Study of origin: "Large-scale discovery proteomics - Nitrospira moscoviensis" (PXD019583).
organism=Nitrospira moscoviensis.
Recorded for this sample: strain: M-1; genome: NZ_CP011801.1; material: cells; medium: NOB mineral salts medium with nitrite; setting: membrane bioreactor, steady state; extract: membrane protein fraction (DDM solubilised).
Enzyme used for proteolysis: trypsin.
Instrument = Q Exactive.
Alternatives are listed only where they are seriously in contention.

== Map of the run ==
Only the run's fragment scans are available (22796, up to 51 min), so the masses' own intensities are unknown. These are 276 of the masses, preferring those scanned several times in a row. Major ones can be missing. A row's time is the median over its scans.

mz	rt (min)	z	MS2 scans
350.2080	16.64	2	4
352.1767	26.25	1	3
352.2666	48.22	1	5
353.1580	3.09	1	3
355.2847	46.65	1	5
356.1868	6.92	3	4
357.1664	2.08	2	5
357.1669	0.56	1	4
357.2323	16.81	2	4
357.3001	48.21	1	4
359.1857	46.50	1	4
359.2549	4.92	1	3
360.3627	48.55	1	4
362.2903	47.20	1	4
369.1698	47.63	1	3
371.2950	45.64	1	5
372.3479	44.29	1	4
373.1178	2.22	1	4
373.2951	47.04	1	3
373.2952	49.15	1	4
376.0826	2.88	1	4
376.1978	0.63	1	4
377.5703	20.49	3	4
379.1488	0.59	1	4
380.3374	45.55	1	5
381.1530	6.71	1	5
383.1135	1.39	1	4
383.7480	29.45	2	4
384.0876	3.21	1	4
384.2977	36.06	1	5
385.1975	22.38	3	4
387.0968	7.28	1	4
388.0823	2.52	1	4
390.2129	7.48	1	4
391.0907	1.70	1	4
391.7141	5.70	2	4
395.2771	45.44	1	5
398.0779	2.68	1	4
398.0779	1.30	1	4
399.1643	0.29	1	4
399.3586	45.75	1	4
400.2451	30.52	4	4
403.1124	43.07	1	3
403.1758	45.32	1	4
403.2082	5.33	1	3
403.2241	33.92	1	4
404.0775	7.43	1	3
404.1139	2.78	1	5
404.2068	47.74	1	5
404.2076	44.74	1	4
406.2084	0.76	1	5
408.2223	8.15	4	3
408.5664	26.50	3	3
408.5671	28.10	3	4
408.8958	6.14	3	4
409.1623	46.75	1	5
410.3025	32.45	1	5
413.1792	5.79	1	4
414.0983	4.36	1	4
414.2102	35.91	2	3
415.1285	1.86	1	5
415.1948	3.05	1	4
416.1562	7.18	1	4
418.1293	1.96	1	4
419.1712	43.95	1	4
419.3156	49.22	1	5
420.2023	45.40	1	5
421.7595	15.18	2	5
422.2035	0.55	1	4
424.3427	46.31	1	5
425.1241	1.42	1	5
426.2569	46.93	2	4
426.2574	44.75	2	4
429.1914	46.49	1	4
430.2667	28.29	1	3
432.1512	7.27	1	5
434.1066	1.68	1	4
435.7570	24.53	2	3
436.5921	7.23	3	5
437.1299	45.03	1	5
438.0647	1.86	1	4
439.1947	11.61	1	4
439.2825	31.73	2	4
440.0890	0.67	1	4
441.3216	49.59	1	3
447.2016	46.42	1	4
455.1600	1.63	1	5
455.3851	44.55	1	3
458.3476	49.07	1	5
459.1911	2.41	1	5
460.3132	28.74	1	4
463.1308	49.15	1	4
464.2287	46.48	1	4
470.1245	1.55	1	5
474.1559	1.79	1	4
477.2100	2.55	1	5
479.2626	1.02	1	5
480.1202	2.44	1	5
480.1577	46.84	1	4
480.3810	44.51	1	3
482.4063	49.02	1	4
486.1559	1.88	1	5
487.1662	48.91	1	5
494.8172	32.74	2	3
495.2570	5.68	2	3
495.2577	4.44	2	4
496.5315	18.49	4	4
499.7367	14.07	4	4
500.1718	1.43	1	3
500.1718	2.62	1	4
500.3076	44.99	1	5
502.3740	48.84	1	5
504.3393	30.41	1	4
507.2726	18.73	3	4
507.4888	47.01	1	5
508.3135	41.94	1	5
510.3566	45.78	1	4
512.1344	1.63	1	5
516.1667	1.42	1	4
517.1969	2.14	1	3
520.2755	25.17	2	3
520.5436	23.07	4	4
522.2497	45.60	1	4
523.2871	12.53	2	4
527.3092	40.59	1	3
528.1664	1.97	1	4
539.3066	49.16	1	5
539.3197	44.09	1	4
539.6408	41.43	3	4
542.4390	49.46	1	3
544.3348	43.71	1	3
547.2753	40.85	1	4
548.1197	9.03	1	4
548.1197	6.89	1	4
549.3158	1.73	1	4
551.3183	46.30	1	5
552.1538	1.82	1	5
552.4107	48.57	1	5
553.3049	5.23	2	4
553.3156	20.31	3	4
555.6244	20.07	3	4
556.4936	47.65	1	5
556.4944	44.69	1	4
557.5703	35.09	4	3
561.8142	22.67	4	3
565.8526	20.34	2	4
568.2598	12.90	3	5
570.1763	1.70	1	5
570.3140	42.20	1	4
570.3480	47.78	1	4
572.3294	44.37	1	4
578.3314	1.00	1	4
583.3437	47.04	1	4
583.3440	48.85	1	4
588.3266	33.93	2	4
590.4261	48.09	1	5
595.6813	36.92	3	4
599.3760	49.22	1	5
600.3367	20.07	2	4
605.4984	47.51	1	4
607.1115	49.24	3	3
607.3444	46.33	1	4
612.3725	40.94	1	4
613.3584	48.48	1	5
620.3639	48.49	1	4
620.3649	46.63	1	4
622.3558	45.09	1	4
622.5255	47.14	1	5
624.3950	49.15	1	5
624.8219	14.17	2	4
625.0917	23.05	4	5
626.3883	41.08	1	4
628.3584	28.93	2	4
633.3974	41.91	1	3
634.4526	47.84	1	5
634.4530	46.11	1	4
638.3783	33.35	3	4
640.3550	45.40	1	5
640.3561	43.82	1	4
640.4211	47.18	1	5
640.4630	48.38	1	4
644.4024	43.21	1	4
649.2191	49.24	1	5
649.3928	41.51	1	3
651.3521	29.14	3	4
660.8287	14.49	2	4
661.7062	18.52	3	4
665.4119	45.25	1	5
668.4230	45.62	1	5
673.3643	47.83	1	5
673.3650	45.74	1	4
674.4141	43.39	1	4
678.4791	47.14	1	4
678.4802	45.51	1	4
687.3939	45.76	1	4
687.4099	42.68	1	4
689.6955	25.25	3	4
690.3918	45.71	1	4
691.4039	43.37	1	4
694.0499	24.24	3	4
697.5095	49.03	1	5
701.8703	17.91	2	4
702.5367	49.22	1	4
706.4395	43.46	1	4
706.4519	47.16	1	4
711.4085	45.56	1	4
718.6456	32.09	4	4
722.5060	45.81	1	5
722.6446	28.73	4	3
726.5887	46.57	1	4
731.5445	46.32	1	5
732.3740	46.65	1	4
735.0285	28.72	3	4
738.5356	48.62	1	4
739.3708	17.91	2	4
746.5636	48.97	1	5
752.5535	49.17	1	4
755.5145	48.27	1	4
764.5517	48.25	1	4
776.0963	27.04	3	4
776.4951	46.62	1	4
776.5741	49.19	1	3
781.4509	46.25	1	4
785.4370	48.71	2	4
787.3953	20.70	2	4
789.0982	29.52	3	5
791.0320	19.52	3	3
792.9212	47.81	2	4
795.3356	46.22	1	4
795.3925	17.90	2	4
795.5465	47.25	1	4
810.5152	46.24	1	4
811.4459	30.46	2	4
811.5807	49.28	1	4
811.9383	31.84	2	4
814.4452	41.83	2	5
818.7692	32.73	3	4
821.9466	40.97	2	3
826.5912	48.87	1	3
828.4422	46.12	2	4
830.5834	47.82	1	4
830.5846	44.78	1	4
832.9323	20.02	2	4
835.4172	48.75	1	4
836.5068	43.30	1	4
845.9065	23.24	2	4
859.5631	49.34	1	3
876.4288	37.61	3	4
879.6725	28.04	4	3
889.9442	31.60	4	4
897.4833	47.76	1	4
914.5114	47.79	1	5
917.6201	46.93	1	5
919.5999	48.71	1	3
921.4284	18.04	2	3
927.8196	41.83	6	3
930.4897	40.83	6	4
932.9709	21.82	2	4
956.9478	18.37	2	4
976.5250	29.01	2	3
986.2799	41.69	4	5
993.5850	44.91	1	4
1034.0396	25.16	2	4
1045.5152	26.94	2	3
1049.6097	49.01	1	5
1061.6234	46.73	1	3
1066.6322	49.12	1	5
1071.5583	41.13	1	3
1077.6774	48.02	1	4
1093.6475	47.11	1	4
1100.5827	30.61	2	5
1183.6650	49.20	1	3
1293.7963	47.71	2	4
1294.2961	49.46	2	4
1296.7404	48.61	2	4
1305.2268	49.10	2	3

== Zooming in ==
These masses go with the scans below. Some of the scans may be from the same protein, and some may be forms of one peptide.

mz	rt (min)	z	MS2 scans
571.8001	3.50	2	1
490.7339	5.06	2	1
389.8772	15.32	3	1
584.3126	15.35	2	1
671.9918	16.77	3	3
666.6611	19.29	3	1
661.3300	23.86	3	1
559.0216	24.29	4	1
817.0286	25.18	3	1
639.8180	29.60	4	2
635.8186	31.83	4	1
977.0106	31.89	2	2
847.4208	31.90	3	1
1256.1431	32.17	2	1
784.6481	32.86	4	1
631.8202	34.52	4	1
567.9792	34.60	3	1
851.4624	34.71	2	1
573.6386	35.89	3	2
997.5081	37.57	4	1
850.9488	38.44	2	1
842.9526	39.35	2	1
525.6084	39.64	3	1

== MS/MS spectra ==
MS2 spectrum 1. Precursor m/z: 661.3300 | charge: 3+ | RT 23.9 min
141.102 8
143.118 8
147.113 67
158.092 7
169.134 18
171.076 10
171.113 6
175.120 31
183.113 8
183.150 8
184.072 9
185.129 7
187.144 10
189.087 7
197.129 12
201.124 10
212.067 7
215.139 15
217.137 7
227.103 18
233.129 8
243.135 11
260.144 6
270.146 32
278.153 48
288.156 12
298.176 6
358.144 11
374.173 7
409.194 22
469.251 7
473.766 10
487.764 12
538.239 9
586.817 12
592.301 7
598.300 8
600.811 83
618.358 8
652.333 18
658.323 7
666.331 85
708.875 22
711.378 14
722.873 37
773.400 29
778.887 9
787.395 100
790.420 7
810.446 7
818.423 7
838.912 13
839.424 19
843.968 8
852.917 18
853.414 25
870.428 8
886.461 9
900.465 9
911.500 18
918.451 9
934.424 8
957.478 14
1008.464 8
Leading candidate: RLREQGYAPEMIEMMK
Probability: 90%
Source protein: Putative Nitrite oxidoreductase, alpha subunit (NITMOv2_4538, A0A0K2GJY5)
Peaks accounted for: 147.113 y1 | 215.139 int. IE-CO | 227.103 int. PE | 243.135 int. IE | 260.144 y2-H2O | 278.153 y2 | 358.144 int. PEM | 374.173 int. EMI | 409.194 y3 | 487.764 b8++ | 538.239 y4 | 592.301 b10-NH3++ | 600.811 b10++ | 666.331 b11++ | 722.873 b12++ | 778.887 b13-NH3++ | 787.395 b13++ | 852.917 b14++ | 853.414 b14++ isotope | 886.461 b7-NH3 | 1008.464 y8

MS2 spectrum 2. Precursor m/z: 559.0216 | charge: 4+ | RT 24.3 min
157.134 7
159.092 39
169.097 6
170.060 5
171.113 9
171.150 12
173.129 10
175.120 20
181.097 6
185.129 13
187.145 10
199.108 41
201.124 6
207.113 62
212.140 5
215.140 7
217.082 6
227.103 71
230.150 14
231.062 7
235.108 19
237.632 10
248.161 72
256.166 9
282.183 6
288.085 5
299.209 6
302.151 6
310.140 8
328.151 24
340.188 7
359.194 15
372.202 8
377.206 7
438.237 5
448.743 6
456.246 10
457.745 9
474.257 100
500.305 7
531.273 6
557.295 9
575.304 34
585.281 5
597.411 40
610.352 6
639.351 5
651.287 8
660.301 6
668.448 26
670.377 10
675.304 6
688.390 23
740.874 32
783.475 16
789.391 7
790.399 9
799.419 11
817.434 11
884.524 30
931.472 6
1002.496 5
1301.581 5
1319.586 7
Leading candidate: KGWKQWMDDGSPELTPETK
Probability: 99%
Source protein: Putative Nitrite oxidoreductase, alpha subunit (NITMOv2_4538, A0A0K2GJY5)
Peaks accounted for: 159.092 imm. W | 169.097 b2-NH3 | 171.113 int. TP-CO | 181.097 int. TP-H2O | 187.145 int. LT-CO | 199.108 int. TP | 215.140 int. LT | 227.103 int. PE | 230.150 y2-H2O | 231.062 int. DD | 237.632 y4++ | 248.161 y2 | 288.085 int. DDG | 310.140 int. TPE-H2O | 328.151 int. TPE | 340.188 int. PEL | 359.194 y3-H2O | 372.202 b3 | 377.206 y3 | 448.743 y8-H2O++ | 456.246 y4-H2O | 457.745 y8++ | 474.257 y4 | 500.305 b4 | 557.295 y5-H2O | 575.304 y5 | 610.352 b5-H2O | 651.287 b11-H2O++ | 660.301 b11++ | 670.377 y6-H2O | 688.390 y6 | 799.419 y7-H2O | 817.434 y7 | 1301.581 b11-H2O | 1319.586 b11

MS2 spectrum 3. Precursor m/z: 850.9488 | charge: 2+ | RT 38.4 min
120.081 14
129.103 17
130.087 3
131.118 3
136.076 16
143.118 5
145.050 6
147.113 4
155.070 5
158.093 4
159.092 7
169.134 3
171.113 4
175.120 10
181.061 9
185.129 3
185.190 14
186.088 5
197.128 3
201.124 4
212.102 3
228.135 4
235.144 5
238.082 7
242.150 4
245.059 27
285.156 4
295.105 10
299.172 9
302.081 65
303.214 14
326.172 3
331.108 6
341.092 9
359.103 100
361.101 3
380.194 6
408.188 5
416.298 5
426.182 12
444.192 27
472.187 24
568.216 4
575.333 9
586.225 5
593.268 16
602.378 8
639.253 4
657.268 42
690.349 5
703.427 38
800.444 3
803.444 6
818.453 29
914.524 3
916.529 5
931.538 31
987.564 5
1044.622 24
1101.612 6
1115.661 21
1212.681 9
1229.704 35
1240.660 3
Leading candidate: M[Oxidation]N[Ammonia-loss]GGINALLDTWIRK
Probability: 75%
Source protein: Putative Nitrite oxidoreductase, alpha subunit (NITMOv2_4538, A0A0K2GJY5), if the peptide is right
Peaks accounted for: 129.103 y1-H2O | 130.087 y1-NH3 | 143.118 int. GI-CO | 147.113 y1 | 158.093 int. NA-CO | 159.092 imm. W | 171.113 int. GI | 181.061 b2-CH4SO | 185.129 int. AL | 186.088 int. NA | 228.135 int. IN | 238.082 b3-CH4SO | 245.059 b2 | 285.156 int. GIN | 295.105 b4-CH4SO | 299.172 int. INA | 302.081 b3 | 303.214 y2 | 331.108 a4 | 341.092 b4-H2O | 359.103 b4 | 408.188 b5-CH4SO | 416.298 y3 | 444.192 a5 | 472.187 b5 | 568.216 b6-H2O | 586.225 b6 | 593.268 b7-CH4SO | 602.378 y4 | 639.253 b7-H2O | 657.268 b7 | 703.427 y5 | 800.444 y6-H2O | 818.453 y6 | 931.538 y7 | 1044.622 y8 | 1115.661 y9 | 1212.681 y10-NH3 | 1229.704 y10

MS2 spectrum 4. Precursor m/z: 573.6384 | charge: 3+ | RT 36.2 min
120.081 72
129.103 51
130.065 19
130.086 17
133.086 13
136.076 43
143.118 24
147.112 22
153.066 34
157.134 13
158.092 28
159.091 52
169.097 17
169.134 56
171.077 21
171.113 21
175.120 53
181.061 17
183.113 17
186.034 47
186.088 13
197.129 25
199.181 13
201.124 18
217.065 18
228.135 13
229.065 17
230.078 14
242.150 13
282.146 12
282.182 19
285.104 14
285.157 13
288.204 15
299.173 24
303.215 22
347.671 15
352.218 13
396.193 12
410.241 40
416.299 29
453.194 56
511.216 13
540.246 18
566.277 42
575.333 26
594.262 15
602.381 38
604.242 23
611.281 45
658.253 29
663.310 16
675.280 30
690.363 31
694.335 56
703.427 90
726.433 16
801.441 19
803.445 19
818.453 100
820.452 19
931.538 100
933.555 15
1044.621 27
Leading candidate: M[Oxidation]N[Deamidated]GGINALLDTWIRK
Probability: 90%
Source protein: Putative Nitrite oxidoreductase, alpha subunit (NITMOv2_4538, A0A0K2GJY5)
Peaks accounted for: 129.103 y1-H2O | 130.086 y1-NH3 | 147.112 y1 | 159.091 imm. W | 228.135 int. GGI | 230.078 int. N[Deamidated]GG | 285.157 int. GIN | 299.173 int. INA | 303.215 y2 | 352.218 y5++ | 416.299 y3 | 540.246 b6-CH4SO | 602.381 y4 | 604.242 b6 | 611.281 b7-CH4SO | 658.253 b7-NH3 | 675.280 b7 | 703.427 y5 | 818.453 y6 | 931.538 y7 | 1044.621 y8

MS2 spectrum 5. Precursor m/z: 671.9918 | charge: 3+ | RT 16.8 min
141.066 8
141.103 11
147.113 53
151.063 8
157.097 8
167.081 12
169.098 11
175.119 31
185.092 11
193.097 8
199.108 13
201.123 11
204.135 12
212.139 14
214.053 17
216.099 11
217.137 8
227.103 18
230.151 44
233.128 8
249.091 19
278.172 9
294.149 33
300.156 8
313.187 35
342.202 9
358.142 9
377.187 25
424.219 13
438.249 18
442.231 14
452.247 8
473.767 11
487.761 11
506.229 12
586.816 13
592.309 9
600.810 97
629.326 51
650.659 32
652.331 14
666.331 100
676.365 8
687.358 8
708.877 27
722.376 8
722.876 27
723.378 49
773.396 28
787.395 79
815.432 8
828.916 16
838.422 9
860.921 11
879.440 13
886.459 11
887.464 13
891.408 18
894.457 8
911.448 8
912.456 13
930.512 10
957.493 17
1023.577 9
Compared with scan 1, this peptide measures about 31.99 Da heavier. The peaks in common include scan 1's b8++, b10++, b11++, b12++, b13++ and y1.
Leading candidate: RLREQGYAPEMIEM[Oxidation]M[Oxidation]K
Probability: 99%
Source protein: Putative Nitrite oxidoreductase, alpha subunit (NITMOv2_4538, A0A0K2GJY5)
Peaks accounted for: 141.103 int. AP-CO | 147.113 y1 | 169.098 int. AP | 199.108 int. PE-CO | 227.103 int. PE | 230.151 y2-CH4SO | 278.172 b4++ | 294.149 y2 | 342.202 b5++ | 358.142 int. PEM | 377.187 y3-CH4SO | 452.247 b7++ | 487.761 b8++ | 506.229 y4-CH4SO | 600.810 b10++ | 650.659 precursor-CH4SO+++ | 666.331 b11++ | 722.876 b12++ | 787.395 b13++ | 860.921 b14++ | 886.459 b7-NH3 | 957.493 b8-NH3

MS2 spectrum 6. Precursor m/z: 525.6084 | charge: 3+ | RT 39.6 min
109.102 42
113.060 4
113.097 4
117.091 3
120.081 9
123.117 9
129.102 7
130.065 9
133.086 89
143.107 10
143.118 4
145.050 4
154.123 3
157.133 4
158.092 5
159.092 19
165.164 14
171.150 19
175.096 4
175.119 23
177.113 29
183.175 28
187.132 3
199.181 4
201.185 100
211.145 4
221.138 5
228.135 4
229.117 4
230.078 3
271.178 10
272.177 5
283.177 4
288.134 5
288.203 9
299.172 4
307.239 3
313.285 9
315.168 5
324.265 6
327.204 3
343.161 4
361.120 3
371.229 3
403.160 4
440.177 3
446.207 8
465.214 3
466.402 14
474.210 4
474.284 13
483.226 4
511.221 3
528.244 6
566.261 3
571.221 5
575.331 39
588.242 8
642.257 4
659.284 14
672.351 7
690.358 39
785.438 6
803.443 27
Leading candidate: MN[Deamidated]GGINALLDTWIR
Probability: 95%
Source protein: Putative Nitrite oxidoreductase, alpha subunit (NITMOv2_4538, A0A0K2GJY5)
Peaks accounted for: 158.092 y1-NH3 | 159.092 imm. W | 175.119 y1 | 228.135 int. GGI | 230.078 int. N[Deamidated]GG | 271.178 y2-NH3 | 288.203 y2 | 299.172 int. INA | 343.161 int. N[Deamidated]GGI | 361.120 b4 | 403.160 int. DTW | 474.284 y3 | 571.221 b6-NH3 | 575.331 y4 | 588.242 b6 | 642.257 b7-NH3 | 659.284 b7 | 672.351 y5-H2O | 690.358 y5 | 785.438 y6-H2O | 803.443 y6

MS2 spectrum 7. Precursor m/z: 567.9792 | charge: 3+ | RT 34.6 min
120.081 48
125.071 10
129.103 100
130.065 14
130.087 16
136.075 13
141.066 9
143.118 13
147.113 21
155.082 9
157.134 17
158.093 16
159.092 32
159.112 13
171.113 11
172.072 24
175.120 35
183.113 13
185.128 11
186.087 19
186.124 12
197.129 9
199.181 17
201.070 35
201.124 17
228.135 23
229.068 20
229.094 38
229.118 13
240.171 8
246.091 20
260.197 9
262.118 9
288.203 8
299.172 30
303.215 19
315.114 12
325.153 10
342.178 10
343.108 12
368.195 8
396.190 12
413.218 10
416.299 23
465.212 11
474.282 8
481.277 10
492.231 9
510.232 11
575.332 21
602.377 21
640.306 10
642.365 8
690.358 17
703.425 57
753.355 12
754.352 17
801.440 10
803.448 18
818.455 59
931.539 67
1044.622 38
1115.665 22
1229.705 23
Compared with scan 4, this peptide measures about 16.98 Da lighter. Shared peaks include scan 4's y1, y2, y3, y4, y5, y6, y7 and y8.
Leading candidate: MNGGINALLDTWIRK
Probability: 99%
Source protein: Putative Nitrite oxidoreductase, alpha subunit (NITMOv2_4538, A0A0K2GJY5)
Peaks accounted for: 129.103 y1-H2O | 130.087 y1-NH3 | 147.113 y1 | 159.092 imm. W | 228.135 int. GGI | 229.068 b2-NH3 | 229.094 int. NGG | 246.091 b2 | 299.172 int. INA | 303.215 y2 | 342.178 int. NGGI | 343.108 b4-NH3 | 416.299 y3 | 602.377 y4 | 703.425 y5 | 754.352 b8-NH3 | 818.455 y6 | 931.539 y7 | 1044.622 y8 | 1115.665 y9 | 1229.705 y10

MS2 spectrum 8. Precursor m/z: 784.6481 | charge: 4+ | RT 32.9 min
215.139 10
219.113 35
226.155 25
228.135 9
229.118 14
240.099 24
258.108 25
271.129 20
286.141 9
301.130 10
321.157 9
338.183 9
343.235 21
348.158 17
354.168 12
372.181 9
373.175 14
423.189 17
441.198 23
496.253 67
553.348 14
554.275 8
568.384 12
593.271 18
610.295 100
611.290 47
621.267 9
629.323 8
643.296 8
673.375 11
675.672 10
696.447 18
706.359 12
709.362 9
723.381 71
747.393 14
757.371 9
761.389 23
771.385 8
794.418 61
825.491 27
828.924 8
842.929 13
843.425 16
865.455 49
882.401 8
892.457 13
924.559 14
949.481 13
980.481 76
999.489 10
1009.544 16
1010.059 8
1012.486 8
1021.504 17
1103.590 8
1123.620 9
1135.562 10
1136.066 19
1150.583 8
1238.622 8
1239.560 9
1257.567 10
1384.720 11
Leading candidate: QAVPLHREQVGWHYT[Dehydrated]NSGIDAALNGTYR
Probability: 20%
Lower-ranked matches: QAVPLHREQVGWHYTNS[Dehydrated]GIDAALNGTYR 10%; QAVPLHRE[Dehydrated]QVGWHYTNSGIDAALNGTYR 5%
Localization is not certain.
Source protein: a variant or close relative of Putative Nitrite oxidoreductase, alpha subunit (NITMOv2_4538, A0A0K2GJY5), if the peptide is right
Fragments explained for the first candidate: 228.135 int. QV | 229.118 int. ID | 240.099 int. EQ-H2O | 258.108 int. EQ | 286.141 int. GID | 301.130 int. HY | 321.157 y2-NH3 | 338.183 y2 | 373.175 int. SGID | 496.253 y4 | 593.271 y5-NH3 | 610.295 y5 | 706.359 y6-NH3 | 723.381 y6 | 761.389 b13-NH3++ | 794.418 y7 | 842.929 b14-NH3++ | 843.425 b14-NH3++ isotope | 865.455 y8 | 980.481 y9 | 1136.066 b20++ | 1150.583 y11 | 1384.720 b12-NH3

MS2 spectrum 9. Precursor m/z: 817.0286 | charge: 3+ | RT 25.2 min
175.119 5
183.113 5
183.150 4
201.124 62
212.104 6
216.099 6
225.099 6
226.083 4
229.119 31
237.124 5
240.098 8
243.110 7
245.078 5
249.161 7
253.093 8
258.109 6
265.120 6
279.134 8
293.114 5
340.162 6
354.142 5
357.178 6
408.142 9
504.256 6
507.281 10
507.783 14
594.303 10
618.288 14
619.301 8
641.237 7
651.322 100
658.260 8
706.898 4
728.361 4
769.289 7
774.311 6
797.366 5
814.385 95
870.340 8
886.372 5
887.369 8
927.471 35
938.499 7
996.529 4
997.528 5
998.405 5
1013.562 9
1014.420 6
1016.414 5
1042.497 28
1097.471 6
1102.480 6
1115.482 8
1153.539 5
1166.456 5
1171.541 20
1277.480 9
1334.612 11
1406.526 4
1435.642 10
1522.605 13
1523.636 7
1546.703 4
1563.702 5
Leading candidate: VEQNYDHQTYEDLYGNRGTF
Probability: 99%
Source protein: Putative Nitrite oxidoreductase, alpha subunit (NITMOv2_4538, A0A0K2GJY5)
Peaks accounted for: 201.124 a2 | 225.099 int. DH-CO | 229.119 b2 | 237.124 int. TY-CO | 240.098 int. EQ-H2O | 243.110 int. QN | 245.078 int. ED | 253.093 int. DH | 258.109 int. EQ | 265.120 int. TY | 293.114 int. YE | 357.178 b3 | 408.142 int. YED | 594.303 y5 | 651.322 y6 | 797.366 y7-NH3 | 814.385 y7 | 886.372 b7 | 927.471 y8 | 1014.420 b8 | 1042.497 y9 | 1097.471 b9-H2O | 1102.480 y18-NH3++ | 1115.482 b9 | 1153.539 y10-H2O | 1171.541 y10 | 1334.612 y11 | 1435.642 y12 | 1522.605 b12 | 1563.702 y13

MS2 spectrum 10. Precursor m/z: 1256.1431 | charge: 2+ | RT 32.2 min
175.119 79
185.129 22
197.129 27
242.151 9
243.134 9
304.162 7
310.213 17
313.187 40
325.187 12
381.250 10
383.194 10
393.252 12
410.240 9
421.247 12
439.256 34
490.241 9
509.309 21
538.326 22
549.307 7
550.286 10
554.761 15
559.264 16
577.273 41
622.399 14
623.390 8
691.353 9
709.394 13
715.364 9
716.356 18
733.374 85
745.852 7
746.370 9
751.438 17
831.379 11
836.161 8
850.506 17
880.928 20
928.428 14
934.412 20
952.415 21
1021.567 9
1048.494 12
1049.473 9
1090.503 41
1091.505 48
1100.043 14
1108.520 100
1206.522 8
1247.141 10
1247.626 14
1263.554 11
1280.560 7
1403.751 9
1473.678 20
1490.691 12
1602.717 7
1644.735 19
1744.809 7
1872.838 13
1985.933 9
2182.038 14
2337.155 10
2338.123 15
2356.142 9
Leading candidate: ALQPVIEVGNPLGDYPDRSWER
Probability: 99%
Source protein: Putative Nitrite oxidoreductase, alpha subunit (NITMOv2_4538, A0A0K2GJY5)
Peaks accounted for: 175.119 y1 | 185.129 b2 | 197.129 int. PV | 242.151 int. LQ | 243.134 int. IE | 304.162 y2 | 310.213 int. PVI | 313.187 b3 | 325.187 int. QPV | 383.194 int. PLGD | 410.240 b4 | 439.256 int. PVIE | 490.241 y3 | 509.309 b5 | 538.326 int. PVIEV | 559.264 y4-H2O | 577.273 y4 | 622.399 b6 | 715.364 y5-H2O | 716.356 y5-NH3 | 733.374 y5 | 745.852 y12++ | 751.438 b7 | 831.379 y14++ | 850.506 b8 | 880.928 y15++ | 928.428 y7-NH3 | 1021.567 b10 | 1090.503 y8-H2O | 1091.505 y8-H2O isotope | 1100.043 y19++ | 1108.520 y8 | 1206.522 y9-NH3 | 1247.141 precursor-H2O++ | 1247.626 precursor-NH3++ | 1263.554 y10-NH3 | 1280.560 y10 | 1403.751 b14 | 1473.678 y12-NH3 | 1490.691 y12 | 1644.735 y14-NH3 | 1872.838 y16-NH3 | 1985.933 y17-NH3 | 2182.038 y19-NH3 | 2337.155 b21

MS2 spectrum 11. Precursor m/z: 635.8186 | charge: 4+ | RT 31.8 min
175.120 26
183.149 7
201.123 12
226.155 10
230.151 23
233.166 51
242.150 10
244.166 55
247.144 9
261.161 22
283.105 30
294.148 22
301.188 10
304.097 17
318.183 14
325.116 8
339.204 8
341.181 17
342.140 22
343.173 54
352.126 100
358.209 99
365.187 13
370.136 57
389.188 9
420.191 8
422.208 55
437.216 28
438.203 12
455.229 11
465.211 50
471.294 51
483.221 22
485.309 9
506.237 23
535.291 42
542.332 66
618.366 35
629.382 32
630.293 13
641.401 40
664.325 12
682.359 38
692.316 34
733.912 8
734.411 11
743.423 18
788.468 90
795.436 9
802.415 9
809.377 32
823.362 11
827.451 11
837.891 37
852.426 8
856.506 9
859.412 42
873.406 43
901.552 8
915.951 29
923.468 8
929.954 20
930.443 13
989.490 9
Leading candidate: RADYWMPLRPESDGALFLGAM[Oxidation]K
Probability: 99%
Source protein: Putative Nitrite oxidoreductase, alpha subunit (NITMOv2_4538, A0A0K2GJY5)
Peaks accounted for: 230.151 y2-CH4SO | 242.150 int. GAL | 294.148 y2 | 301.188 y3-CH4SO | 318.183 int. FLG | 343.173 b3 | 358.209 y4-CH4SO | 365.187 y3 | 389.188 int. LGAM[Oxidation] | 422.208 y4 | 471.294 y5-CH4SO | 506.237 b4 | 535.291 y5 | 618.366 y6-CH4SO | 664.325 a5 | 682.359 y6 | 692.316 b5 | 795.436 y7 | 802.415 y15-NH3++ | 809.377 b13++ | 823.362 b6 | 837.891 b14++ | 873.406 b15++ | 929.954 b16++

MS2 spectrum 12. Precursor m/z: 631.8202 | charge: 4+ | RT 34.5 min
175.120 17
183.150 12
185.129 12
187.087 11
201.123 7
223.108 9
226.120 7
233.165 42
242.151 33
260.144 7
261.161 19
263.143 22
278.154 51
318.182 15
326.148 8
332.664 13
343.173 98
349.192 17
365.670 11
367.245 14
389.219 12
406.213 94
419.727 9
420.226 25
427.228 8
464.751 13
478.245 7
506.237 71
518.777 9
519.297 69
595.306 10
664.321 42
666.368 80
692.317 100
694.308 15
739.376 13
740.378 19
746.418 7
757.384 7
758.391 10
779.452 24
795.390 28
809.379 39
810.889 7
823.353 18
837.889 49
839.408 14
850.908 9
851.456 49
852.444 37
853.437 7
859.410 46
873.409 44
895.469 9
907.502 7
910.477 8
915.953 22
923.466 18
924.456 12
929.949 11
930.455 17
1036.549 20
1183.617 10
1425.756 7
Against scan 11, this peptide measures about 15.99 Da lighter. Recurring here: that scan's b3, b4, b5, b6, b13++, b14++, b15++ and b16++. Shifted by that mass: that scan's y2 to 278.154, y3 to 349.192, y4 to 406.213, y5 to 519.297, y6 to 666.368.
Leading candidate: RADYWMPLRPESDGALFLGAMK
Probability: 99%
Source protein: Putative Nitrite oxidoreductase, alpha subunit (NITMOv2_4538, A0A0K2GJY5)
Peaks accounted for: 185.129 int. AL | 233.165 int. LF-CO | 242.151 int. GAL | 260.144 y2-H2O | 261.161 int. LF | 278.154 y2 | 318.182 int. FLG | 326.148 b3-NH3 | 343.173 b3 | 349.192 y3 | 367.245 int. PLR | 389.219 int. GALF | 406.213 y4 | 478.245 a4 | 506.237 b4 | 519.297 y5 | 595.306 b9++ | 664.321 a5 | 666.368 y6 | 692.317 b5 | 779.452 y7 | 809.379 b13++ | 823.353 b6 | 837.889 b14++ | 851.456 y16++ | 873.409 b15++ | 907.502 y9 | 929.949 b16++ | 930.455 b16++ isotope

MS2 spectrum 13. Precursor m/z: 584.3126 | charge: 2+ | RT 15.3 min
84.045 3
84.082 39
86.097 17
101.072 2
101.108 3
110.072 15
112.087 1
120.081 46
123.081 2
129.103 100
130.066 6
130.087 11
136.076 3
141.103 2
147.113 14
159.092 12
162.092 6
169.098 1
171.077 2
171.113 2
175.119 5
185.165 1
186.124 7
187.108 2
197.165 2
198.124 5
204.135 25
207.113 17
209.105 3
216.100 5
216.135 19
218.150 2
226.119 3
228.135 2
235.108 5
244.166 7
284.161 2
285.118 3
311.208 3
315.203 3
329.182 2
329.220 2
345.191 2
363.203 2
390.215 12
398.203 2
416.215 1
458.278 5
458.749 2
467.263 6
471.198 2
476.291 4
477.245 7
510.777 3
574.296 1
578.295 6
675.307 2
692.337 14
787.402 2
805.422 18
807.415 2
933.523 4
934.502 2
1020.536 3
Leading candidate: FSKLNTSWGK
Probability: 99%
Source protein: Putative Nitrite oxidoreductase, alpha subunit (NITMOv2_4538, A0A0K2GJY5)
Peaks accounted for: 84.082 imm. K-NH3 | 86.097 imm. L/I | 101.108 imm. K | 120.081 imm. F | 129.103 y1-H2O | 130.087 y1-NH3 | 147.113 y1 | 159.092 imm. W | 186.124 y2-H2O | 187.108 y2-NH3 | 198.124 int. SK-H2O | 204.135 y2 | 207.113 a2 | 216.100 int. NT | 216.135 int. SK | 228.135 int. LN | 235.108 b2 | 311.208 int. SKL-H2O | 329.182 int. LNT | 329.220 int. SKL | 345.191 b3-H2O | 363.203 b3 | 390.215 y3 | 416.215 int. LNTS | 458.278 b4-H2O | 458.749 y8-NH3++ | 467.263 y8++ | 476.291 b4 | 477.245 y4 | 510.777 y9++ | 578.295 y5 | 675.307 y6-NH3 | 692.337 y6 | 787.402 y7-H2O | 805.422 y7 | 933.523 y8

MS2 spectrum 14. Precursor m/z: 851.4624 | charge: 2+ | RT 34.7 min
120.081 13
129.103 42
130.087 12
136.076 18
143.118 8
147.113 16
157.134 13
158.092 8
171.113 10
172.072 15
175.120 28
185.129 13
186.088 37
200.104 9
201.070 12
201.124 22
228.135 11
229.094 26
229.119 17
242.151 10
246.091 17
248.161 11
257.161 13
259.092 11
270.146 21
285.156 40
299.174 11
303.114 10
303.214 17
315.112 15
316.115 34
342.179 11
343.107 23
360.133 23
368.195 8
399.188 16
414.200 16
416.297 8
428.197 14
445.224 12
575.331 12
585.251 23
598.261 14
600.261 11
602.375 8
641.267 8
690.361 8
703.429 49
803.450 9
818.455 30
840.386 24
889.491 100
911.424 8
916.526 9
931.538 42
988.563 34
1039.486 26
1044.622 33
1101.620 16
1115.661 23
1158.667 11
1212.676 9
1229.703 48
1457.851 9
The same neutral mass as scan 7, in a different charge state and at about the same time. Shared peaks include that scan's y3, y4, y5, y6, y7, y8, y9 and y10.
Leading candidate: MNGGINALLDTWIRK
Probability: 99%
Source protein: Putative Nitrite oxidoreductase, alpha subunit (NITMOv2_4538, A0A0K2GJY5)
Peaks accounted for: 129.103 y1-H2O | 130.087 y1-NH3 | 147.113 y1 | 228.135 int. GGI | 229.094 int. NGG | 246.091 b2 | 285.156 int. GIN | 299.174 int. INA | 303.114 b3 | 303.214 y2 | 342.179 int. NGGI | 343.107 b4-NH3 | 360.133 b4 | 416.297 y3 | 602.375 y4 | 641.267 b7-NH3 | 703.429 y5 | 818.455 y6 | 931.538 y7 | 1044.622 y8 | 1115.661 y9 | 1212.676 y10-NH3 | 1229.703 y10

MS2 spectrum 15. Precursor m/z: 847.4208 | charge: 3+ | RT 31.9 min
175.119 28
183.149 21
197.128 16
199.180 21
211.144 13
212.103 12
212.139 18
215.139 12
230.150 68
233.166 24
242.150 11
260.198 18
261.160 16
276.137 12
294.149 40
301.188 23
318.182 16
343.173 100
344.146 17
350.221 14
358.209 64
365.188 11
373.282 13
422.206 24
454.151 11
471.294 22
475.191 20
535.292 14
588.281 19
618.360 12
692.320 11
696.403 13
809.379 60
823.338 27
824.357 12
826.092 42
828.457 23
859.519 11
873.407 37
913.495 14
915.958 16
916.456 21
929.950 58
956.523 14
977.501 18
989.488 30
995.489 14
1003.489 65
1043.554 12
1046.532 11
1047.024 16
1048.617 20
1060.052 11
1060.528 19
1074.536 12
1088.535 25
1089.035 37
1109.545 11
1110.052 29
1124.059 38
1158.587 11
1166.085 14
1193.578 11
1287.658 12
Same neutral mass as scan 11, in a different charge state and at about the same time. The peaks in common include scan 11's b5, b13++, b15++, b16++, y2, y3, y4 and y5.
Leading candidate: RADYWMPLRPESDGALFLGAM[Oxidation]K
Probability: 90%
Source protein: Putative Nitrite oxidoreductase, alpha subunit (NITMOv2_4538, A0A0K2GJY5)
Peaks accounted for: 230.150 y2-CH4SO | 242.150 int. GAL | 276.137 y2-H2O | 294.149 y2 | 301.188 y3-CH4SO | 318.182 int. FLG | 343.173 b3 | 358.209 y4-CH4SO | 365.188 y3 | 422.206 y4 | 471.294 y5-CH4SO | 535.292 y5 | 618.360 y6-CH4SO | 692.320 b5 | 809.379 b13++ | 826.092 precursor-CH4SO+++ | 873.407 b15++ | 915.958 y17-H2O++ | 916.456 y17-NH3++ | 929.950 b16++ | 1003.489 b17++ | 1088.535 b19++ | 1089.035 b19++ isotope | 1124.059 b20++ | 1287.658 y13-CH4SO

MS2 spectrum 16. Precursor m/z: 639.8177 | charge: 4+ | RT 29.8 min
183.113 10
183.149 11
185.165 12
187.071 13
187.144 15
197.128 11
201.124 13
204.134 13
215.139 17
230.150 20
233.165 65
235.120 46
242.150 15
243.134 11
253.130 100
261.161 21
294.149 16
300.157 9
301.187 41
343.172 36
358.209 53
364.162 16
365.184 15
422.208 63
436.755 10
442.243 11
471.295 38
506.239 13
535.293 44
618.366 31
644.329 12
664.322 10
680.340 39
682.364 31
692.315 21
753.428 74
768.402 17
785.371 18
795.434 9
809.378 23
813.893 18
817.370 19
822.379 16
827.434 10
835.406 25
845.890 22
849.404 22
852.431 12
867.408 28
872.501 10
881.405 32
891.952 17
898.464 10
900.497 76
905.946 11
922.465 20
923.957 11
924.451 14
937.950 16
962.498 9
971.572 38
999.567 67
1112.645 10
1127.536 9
Leading candidate: RADYWMPLRPESDGSLFLGAM[Oxidation]K
Probability: 90%
Source protein: a variant or close relative of Putative Nitrite oxidoreductase, alpha subunit (NITMOv2_4538, A0A0K2GJY5)
Peaks accounted for: 230.150 y2-CH4SO | 242.150 int. LGA | 294.149 y2 | 301.187 y3-CH4SO | 343.172 b3 | 358.209 y4-CH4SO | 365.184 y3 | 422.208 y4 | 471.295 y5-CH4SO | 506.239 b4 | 535.293 y5 | 618.366 y6-CH4SO | 664.322 a5 | 682.364 y6 | 692.315 b5 | 795.434 y7 | 809.378 b13++ | 881.405 b15++ | 922.465 y9-NH3 | 923.957 y17-H2O++ | 924.451 y17-NH3++ | 937.950 b16++

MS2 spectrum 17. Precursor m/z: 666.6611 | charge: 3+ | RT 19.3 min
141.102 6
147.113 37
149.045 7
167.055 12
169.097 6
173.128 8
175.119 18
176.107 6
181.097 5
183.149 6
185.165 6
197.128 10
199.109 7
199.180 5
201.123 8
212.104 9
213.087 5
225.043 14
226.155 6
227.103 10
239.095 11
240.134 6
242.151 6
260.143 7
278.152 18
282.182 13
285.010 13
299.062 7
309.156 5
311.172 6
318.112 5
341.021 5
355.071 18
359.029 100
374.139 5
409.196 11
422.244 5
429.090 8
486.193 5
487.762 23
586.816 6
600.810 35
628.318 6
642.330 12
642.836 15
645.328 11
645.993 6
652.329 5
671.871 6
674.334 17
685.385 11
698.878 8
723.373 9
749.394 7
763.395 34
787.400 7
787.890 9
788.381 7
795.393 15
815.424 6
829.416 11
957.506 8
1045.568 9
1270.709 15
Against scan 5, the neutral mass is about 15.99 Da lighter. Shared peaks include scan 5's b8++, b10++ and y1. Moved by the same mass: scan 5's y2 to 278.152.
Leading candidate: RLREQGYAPEM[Oxidation]IEMMK
Probability: 90%
Source protein: Putative Nitrite oxidoreductase, alpha subunit (NITMOv2_4538, A0A0K2GJY5)
Peaks accounted for: 147.113 y1 | 260.143 y2-H2O | 278.152 y2 | 374.139 int. PEM[Oxidation] | 409.196 y3 | 487.762 b8++ | 600.810 b10++ | 645.328 precursor-CH4SO+++ | 674.334 b11++ | 795.393 b13++ | 957.506 b8-NH3

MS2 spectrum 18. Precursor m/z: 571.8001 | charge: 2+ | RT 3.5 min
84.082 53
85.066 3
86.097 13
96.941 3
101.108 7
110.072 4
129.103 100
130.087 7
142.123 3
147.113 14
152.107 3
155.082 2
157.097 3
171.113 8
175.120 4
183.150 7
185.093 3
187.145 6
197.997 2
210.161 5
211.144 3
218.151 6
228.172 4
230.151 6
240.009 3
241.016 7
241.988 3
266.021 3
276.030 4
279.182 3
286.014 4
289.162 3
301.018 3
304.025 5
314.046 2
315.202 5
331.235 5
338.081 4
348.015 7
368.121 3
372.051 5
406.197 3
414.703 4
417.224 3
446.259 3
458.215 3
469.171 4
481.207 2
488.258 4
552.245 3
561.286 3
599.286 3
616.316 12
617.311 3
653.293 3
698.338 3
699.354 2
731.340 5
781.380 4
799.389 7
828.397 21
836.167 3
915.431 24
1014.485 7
Leading candidate: KVSPDQAQGGR
Probability: 99%
Source protein: Putative Nitrite oxidoreductase, alpha subunit (NITMOv2_4538, A0A0K2GJY5)
Peaks accounted for: 84.082 imm. K-NH3 | 101.108 a1 | 175.120 y1 | 210.161 b2-H2O | 211.144 b2-NH3 | 228.172 b2 | 289.162 y3 | 315.202 b3 | 414.703 y8++ | 417.224 y4 | 458.215 y9++ | 488.258 y5 | 599.286 y6-NH3 | 616.316 y6 | 731.340 y7 | 828.397 y8 | 915.431 y9 | 1014.485 y10

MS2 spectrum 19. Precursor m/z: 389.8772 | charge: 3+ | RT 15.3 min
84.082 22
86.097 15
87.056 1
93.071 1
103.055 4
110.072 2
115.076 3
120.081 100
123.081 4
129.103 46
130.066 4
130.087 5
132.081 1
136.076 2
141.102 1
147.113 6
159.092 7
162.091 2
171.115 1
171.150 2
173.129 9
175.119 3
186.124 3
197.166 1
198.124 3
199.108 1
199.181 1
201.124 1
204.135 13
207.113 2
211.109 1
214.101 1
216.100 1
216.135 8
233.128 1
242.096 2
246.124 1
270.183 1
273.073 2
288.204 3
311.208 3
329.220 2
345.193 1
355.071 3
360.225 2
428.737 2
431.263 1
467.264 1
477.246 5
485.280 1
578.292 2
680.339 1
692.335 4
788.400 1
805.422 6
The same neutral mass as scan 13, in a different charge state and at about the same time. Shared peaks include that scan's y1, y2, y4, y5, y6, y7 and y8++.
Leading candidate: FSKLNTSWGK
Probability: 99%
Source protein: Putative Nitrite oxidoreductase, alpha subunit (NITMOv2_4538, A0A0K2GJY5)
Peaks accounted for: 84.082 imm. K-NH3 | 86.097 imm. L/I | 87.056 imm. N | 120.081 imm. F | 129.103 y1-H2O | 130.087 y1-NH3 | 147.113 y1 | 159.092 imm. W | 186.124 y2-H2O | 198.124 int. SK-H2O | 204.135 y2 | 207.113 a2 | 216.100 int. NT | 216.135 int. SK | 311.208 int. SKL-H2O | 329.220 int. SKL | 345.193 b3-H2O | 467.264 y8++ | 477.246 y4 | 578.292 y5 | 692.335 y6 | 788.400 y7-NH3 | 805.422 y7

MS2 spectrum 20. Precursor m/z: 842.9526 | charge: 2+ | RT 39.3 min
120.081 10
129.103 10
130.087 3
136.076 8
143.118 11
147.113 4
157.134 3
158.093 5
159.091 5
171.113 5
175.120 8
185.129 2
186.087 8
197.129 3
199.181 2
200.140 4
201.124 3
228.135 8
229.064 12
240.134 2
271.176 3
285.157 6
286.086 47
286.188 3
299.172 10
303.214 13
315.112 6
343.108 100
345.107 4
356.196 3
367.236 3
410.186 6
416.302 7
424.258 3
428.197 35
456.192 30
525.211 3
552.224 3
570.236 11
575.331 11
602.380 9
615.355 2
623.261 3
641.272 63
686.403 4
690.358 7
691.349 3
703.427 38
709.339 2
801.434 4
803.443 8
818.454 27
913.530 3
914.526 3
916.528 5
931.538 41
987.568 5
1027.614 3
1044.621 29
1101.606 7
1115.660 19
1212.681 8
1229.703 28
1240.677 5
Compared with scan 14, this peptide measures about 17.02 Da lighter. Recurring here: scan 14's y3, y4, y5, y6, y7, y8, y9 and y10. Moved by the same mass: scan 14's b2 to 229.064, b3 to 286.086, b4 to 343.108.
Leading candidate: MN[Ammonia-loss]GGINALLDTWIRK
Probability: 65%
Source protein: Putative Nitrite oxidoreductase, alpha subunit (NITMOv2_4538, A0A0K2GJY5), if the peptide is right
Peaks accounted for: 129.103 y1-H2O | 130.087 y1-NH3 | 143.118 int. GI-CO | 147.113 y1 | 157.134 int. AL-CO | 158.093 int. NA-CO | 159.091 imm. W | 171.113 int. GI | 185.129 int. AL | 186.087 int. NA | 200.140 int. IN-CO | 228.135 int. IN | 229.064 b2 | 285.157 int. GIN | 286.086 b3 | 286.188 y2-NH3 | 299.172 int. INA | 303.214 y2 | 315.112 a4 | 343.108 b4 | 356.196 int. GINA | 416.302 y3 | 428.197 a5 | 456.192 b5 | 552.224 b6-H2O | 570.236 b6 | 602.380 y4 | 615.355 y10++ | 623.261 b7-H2O | 641.272 b7 | 686.403 y5-NH3 | 703.427 y5 | 801.434 y6-NH3 | 818.454 y6 | 913.530 y7-H2O | 914.526 y7-H2O isotope | 931.538 y7 | 1044.621 y8 | 1115.660 y9 | 1212.681 y10-NH3 | 1229.703 y10

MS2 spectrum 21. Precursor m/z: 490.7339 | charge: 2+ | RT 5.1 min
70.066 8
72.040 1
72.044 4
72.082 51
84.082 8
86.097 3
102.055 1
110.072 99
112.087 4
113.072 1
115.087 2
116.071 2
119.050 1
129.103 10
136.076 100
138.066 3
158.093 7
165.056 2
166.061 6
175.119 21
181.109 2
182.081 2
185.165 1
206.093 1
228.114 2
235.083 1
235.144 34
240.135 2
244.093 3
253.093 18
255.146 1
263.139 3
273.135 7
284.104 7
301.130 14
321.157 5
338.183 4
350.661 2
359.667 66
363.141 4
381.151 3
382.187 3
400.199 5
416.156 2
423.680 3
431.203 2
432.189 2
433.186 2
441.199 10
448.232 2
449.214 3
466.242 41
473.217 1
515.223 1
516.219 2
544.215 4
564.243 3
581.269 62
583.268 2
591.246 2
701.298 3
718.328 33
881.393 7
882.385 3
Leading candidate: VYHDQYR
Probability: 99%
Source protein: Putative Nitrite oxidoreductase, alpha subunit (NITMOv2_4538, A0A0K2GJY5)
Peaks accounted for: 72.082 imm. V | 110.072 imm. H | 112.087 imm. R-NH3 | 136.076 imm. Y | 158.093 y1-NH3 | 175.119 y1 | 235.144 a2 | 244.093 int. DQ | 253.093 int. HD | 263.139 b2 | 273.135 int. YH-CO | 301.130 int. YH | 321.157 y2-NH3 | 338.183 y2 | 350.661 y5-H2O++ | 359.667 y5++ | 381.151 int. HDQ | 382.187 b3-H2O | 400.199 b3 | 416.156 int. YHD | 441.199 y6++ | 448.232 y3-H2O | 449.214 y3-NH3 | 466.242 y3 | 515.223 b4 | 544.215 int. YHDQ | 564.243 y4-NH3 | 581.269 y4 | 701.298 y5-NH3 | 718.328 y5 | 881.393 y6

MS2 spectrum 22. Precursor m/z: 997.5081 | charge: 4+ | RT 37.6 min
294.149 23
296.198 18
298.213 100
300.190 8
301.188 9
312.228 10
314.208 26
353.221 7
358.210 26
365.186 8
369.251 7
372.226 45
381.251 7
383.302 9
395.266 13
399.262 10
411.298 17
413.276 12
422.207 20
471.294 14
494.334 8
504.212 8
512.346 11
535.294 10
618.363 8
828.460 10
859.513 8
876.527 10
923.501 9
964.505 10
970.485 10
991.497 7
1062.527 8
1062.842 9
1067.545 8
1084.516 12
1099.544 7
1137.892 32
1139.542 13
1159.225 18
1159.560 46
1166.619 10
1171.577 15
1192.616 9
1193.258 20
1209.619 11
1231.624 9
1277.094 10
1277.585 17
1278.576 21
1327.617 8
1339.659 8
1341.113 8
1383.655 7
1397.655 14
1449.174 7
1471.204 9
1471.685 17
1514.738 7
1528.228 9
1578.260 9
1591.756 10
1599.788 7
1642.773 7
Relative to scan 11, the neutral mass is about 1446.76 Da heavier. The peaks in common include scan 11's y2, y3, y4 and y5.
Leading candidate: VVVITPEYNPTAYRADYWMPLRPESDGALFLGAM[Oxidation]K
Probability: 90%
Source protein: Putative Nitrite oxidoreductase, alpha subunit (NITMOv2_4538, A0A0K2GJY5)
Peaks accounted for: 294.149 y2 | 296.198 int. VIT-H2O | 298.213 b3 | 301.188 y3-CH4SO | 312.228 int. VVI | 314.208 int. VIT | 358.210 y4-CH4SO | 365.186 y3 | 383.302 a4 | 411.298 b4 | 413.276 int. VVIT | 422.207 y4 | 471.294 y5-CH4SO | 494.334 b5-H2O | 504.212 int. PEYN | 512.346 b5 | 535.294 y5 | 618.363 y6-CH4SO | 923.501 y9 | 991.497 y26+++ | 1067.545 y19-CH4SO++ | 1099.544 y19++ | 1159.225 y30+++ | 1159.560 y30+++ isotope | 1231.624 b21-H2O++

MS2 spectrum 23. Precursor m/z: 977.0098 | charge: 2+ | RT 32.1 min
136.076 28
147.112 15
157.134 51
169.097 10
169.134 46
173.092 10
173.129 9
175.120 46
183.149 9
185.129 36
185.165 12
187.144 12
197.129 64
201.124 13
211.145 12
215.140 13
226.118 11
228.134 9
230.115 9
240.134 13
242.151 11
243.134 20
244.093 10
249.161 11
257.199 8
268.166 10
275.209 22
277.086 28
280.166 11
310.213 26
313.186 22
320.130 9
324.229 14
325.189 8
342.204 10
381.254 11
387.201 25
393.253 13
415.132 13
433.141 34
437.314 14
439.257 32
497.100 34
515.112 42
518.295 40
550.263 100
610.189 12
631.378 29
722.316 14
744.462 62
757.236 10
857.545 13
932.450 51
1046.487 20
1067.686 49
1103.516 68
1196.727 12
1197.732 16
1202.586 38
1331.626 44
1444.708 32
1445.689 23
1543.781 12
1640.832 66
Against scan 10, the neutral mass is about 558.27 Da lighter. The peaks in common include that scan's b2, b3 and y1. Shifted by that mass: that scan's y8 to 550.263 (y4 here).
Leading candidate: ALQPVIEVGNPLGDYPDR
Probability: 99%
Source protein: Putative Nitrite oxidoreductase, alpha subunit (NITMOv2_4538, A0A0K2GJY5)
Peaks accounted for: 136.076 imm. Y | 157.134 a2 | 169.134 int. PV-CO | 175.120 y1 | 183.149 int. PL-CO | 185.129 b2 | 197.129 int. PV | 211.145 int. PL | 215.140 int. IE-CO | 226.118 int. QP | 242.151 int. LQ | 243.134 int. IE | 268.166 int. PLG | 310.213 int. PVI | 313.186 b3 | 325.189 int. QPV | 342.204 int. VIE | 387.201 y3 | 439.257 int. PVIE | 550.263 y4 | 722.316 y6 | 932.450 y8 | 1046.487 y9 | 1103.516 y10 | 1202.586 y11 | 1331.626 y12 | 1444.708 y13 | 1543.781 y14 | 1640.832 y15

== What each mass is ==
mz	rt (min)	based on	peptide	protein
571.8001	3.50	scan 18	KVSPDQAQGGR	Putative Nitrite oxidoreductase, alpha subunit (A0A0K2GJY5)
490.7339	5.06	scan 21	VYHDQYR	Putative Nitrite oxidoreductase, alpha subunit (A0A0K2GJY5)
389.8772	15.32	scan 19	FSKLNTSWGK	Putative Nitrite oxidoreductase, alpha subunit (A0A0K2GJY5)
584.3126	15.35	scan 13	FSKLNTSWGK	Putative Nitrite oxidoreductase, alpha subunit (A0A0K2GJY5)
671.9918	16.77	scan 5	RLREQGYAPEMIEM[Oxidation]M[Oxidation]K	Putative Nitrite oxidoreductase, alpha subunit (A0A0K2GJY5)
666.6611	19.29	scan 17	RLREQGYAPEM[Oxidation]IEMMK	Putative Nitrite oxidoreductase, alpha subunit (A0A0K2GJY5)
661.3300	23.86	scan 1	RLREQGYAPEMIEMMK	Putative Nitrite oxidoreductase, alpha subunit (A0A0K2GJY5)
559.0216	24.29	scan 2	KGWKQWMDDGSPELTPETK	Putative Nitrite oxidoreductase, alpha subunit (A0A0K2GJY5)
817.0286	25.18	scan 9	VEQNYDHQTYEDLYGNRGTF	Putative Nitrite oxidoreductase, alpha subunit (A0A0K2GJY5)
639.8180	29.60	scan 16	RADYWMPLRPESDGSLFLGAM[Oxidation]K	a variant or close relative of Putative Nitrite oxidoreductase, alpha subunit (A0A0K2GJY5)
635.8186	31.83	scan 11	RADYWMPLRPESDGALFLGAM[Oxidation]K	Putative Nitrite oxidoreductase, alpha subunit (A0A0K2GJY5)
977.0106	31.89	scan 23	ALQPVIEVGNPLGDYPDR	Putative Nitrite oxidoreductase, alpha subunit (A0A0K2GJY5)
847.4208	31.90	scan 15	RADYWMPLRPESDGALFLGAM[Oxidation]K	Putative Nitrite oxidoreductase, alpha subunit (A0A0K2GJY5)
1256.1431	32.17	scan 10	ALQPVIEVGNPLGDYPDRSWER	Putative Nitrite oxidoreductase, alpha subunit (A0A0K2GJY5)
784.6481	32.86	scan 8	QAVPLHREQVGWHYT[Dehydrated]NSGIDAALNGTYR (only a guess)	a variant or close relative of Putative Nitrite oxidoreductase, alpha subunit (A0A0K2GJY5), if the peptide is right
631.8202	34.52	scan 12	RADYWMPLRPESDGALFLGAMK	Putative Nitrite oxidoreductase, alpha subunit (A0A0K2GJY5)
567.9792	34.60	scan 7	MNGGINALLDTWIRK	Putative Nitrite oxidoreductase, alpha subunit (A0A0K2GJY5)
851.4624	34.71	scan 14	MNGGINALLDTWIRK	Putative Nitrite oxidoreductase, alpha subunit (A0A0K2GJY5)
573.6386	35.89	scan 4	M[Oxidation]N[Deamidated]GGINALLDTWIRK	Putative Nitrite oxidoreductase, alpha subunit (A0A0K2GJY5)
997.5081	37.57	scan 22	VVVITPEYNPTAYRADYWMPLRPESDGALFLGAM[Oxidation]K	Putative Nitrite oxidoreductase, alpha subunit (A0A0K2GJY5)
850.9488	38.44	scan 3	M[Oxidation]N[Ammonia-loss]GGINALLDTWIRK (uncertain)	Putative Nitrite oxidoreductase, alpha subunit (A0A0K2GJY5), if the peptide is right
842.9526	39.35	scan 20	MN[Ammonia-loss]GGINALLDTWIRK (uncertain)	Putative Nitrite oxidoreductase, alpha subunit (A0A0K2GJY5), if the peptide is right
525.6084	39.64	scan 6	MN[Deamidated]GGINALLDTWIR	Putative Nitrite oxidoreductase, alpha subunit (A0A0K2GJY5)

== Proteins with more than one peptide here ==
- Scans 1, 2, 4, 5, 6, 7, 9, 10, 11, 12, 13, 14, 15, 16, 17, 18, 19, 21, 22 and 23: 13 peptides of Putative Nitrite oxidoreductase, alpha subunit (NITMOv2_4538, A0A0K2GJY5) or of its close relatives. Scans 3, 8 and 20 may belong here too.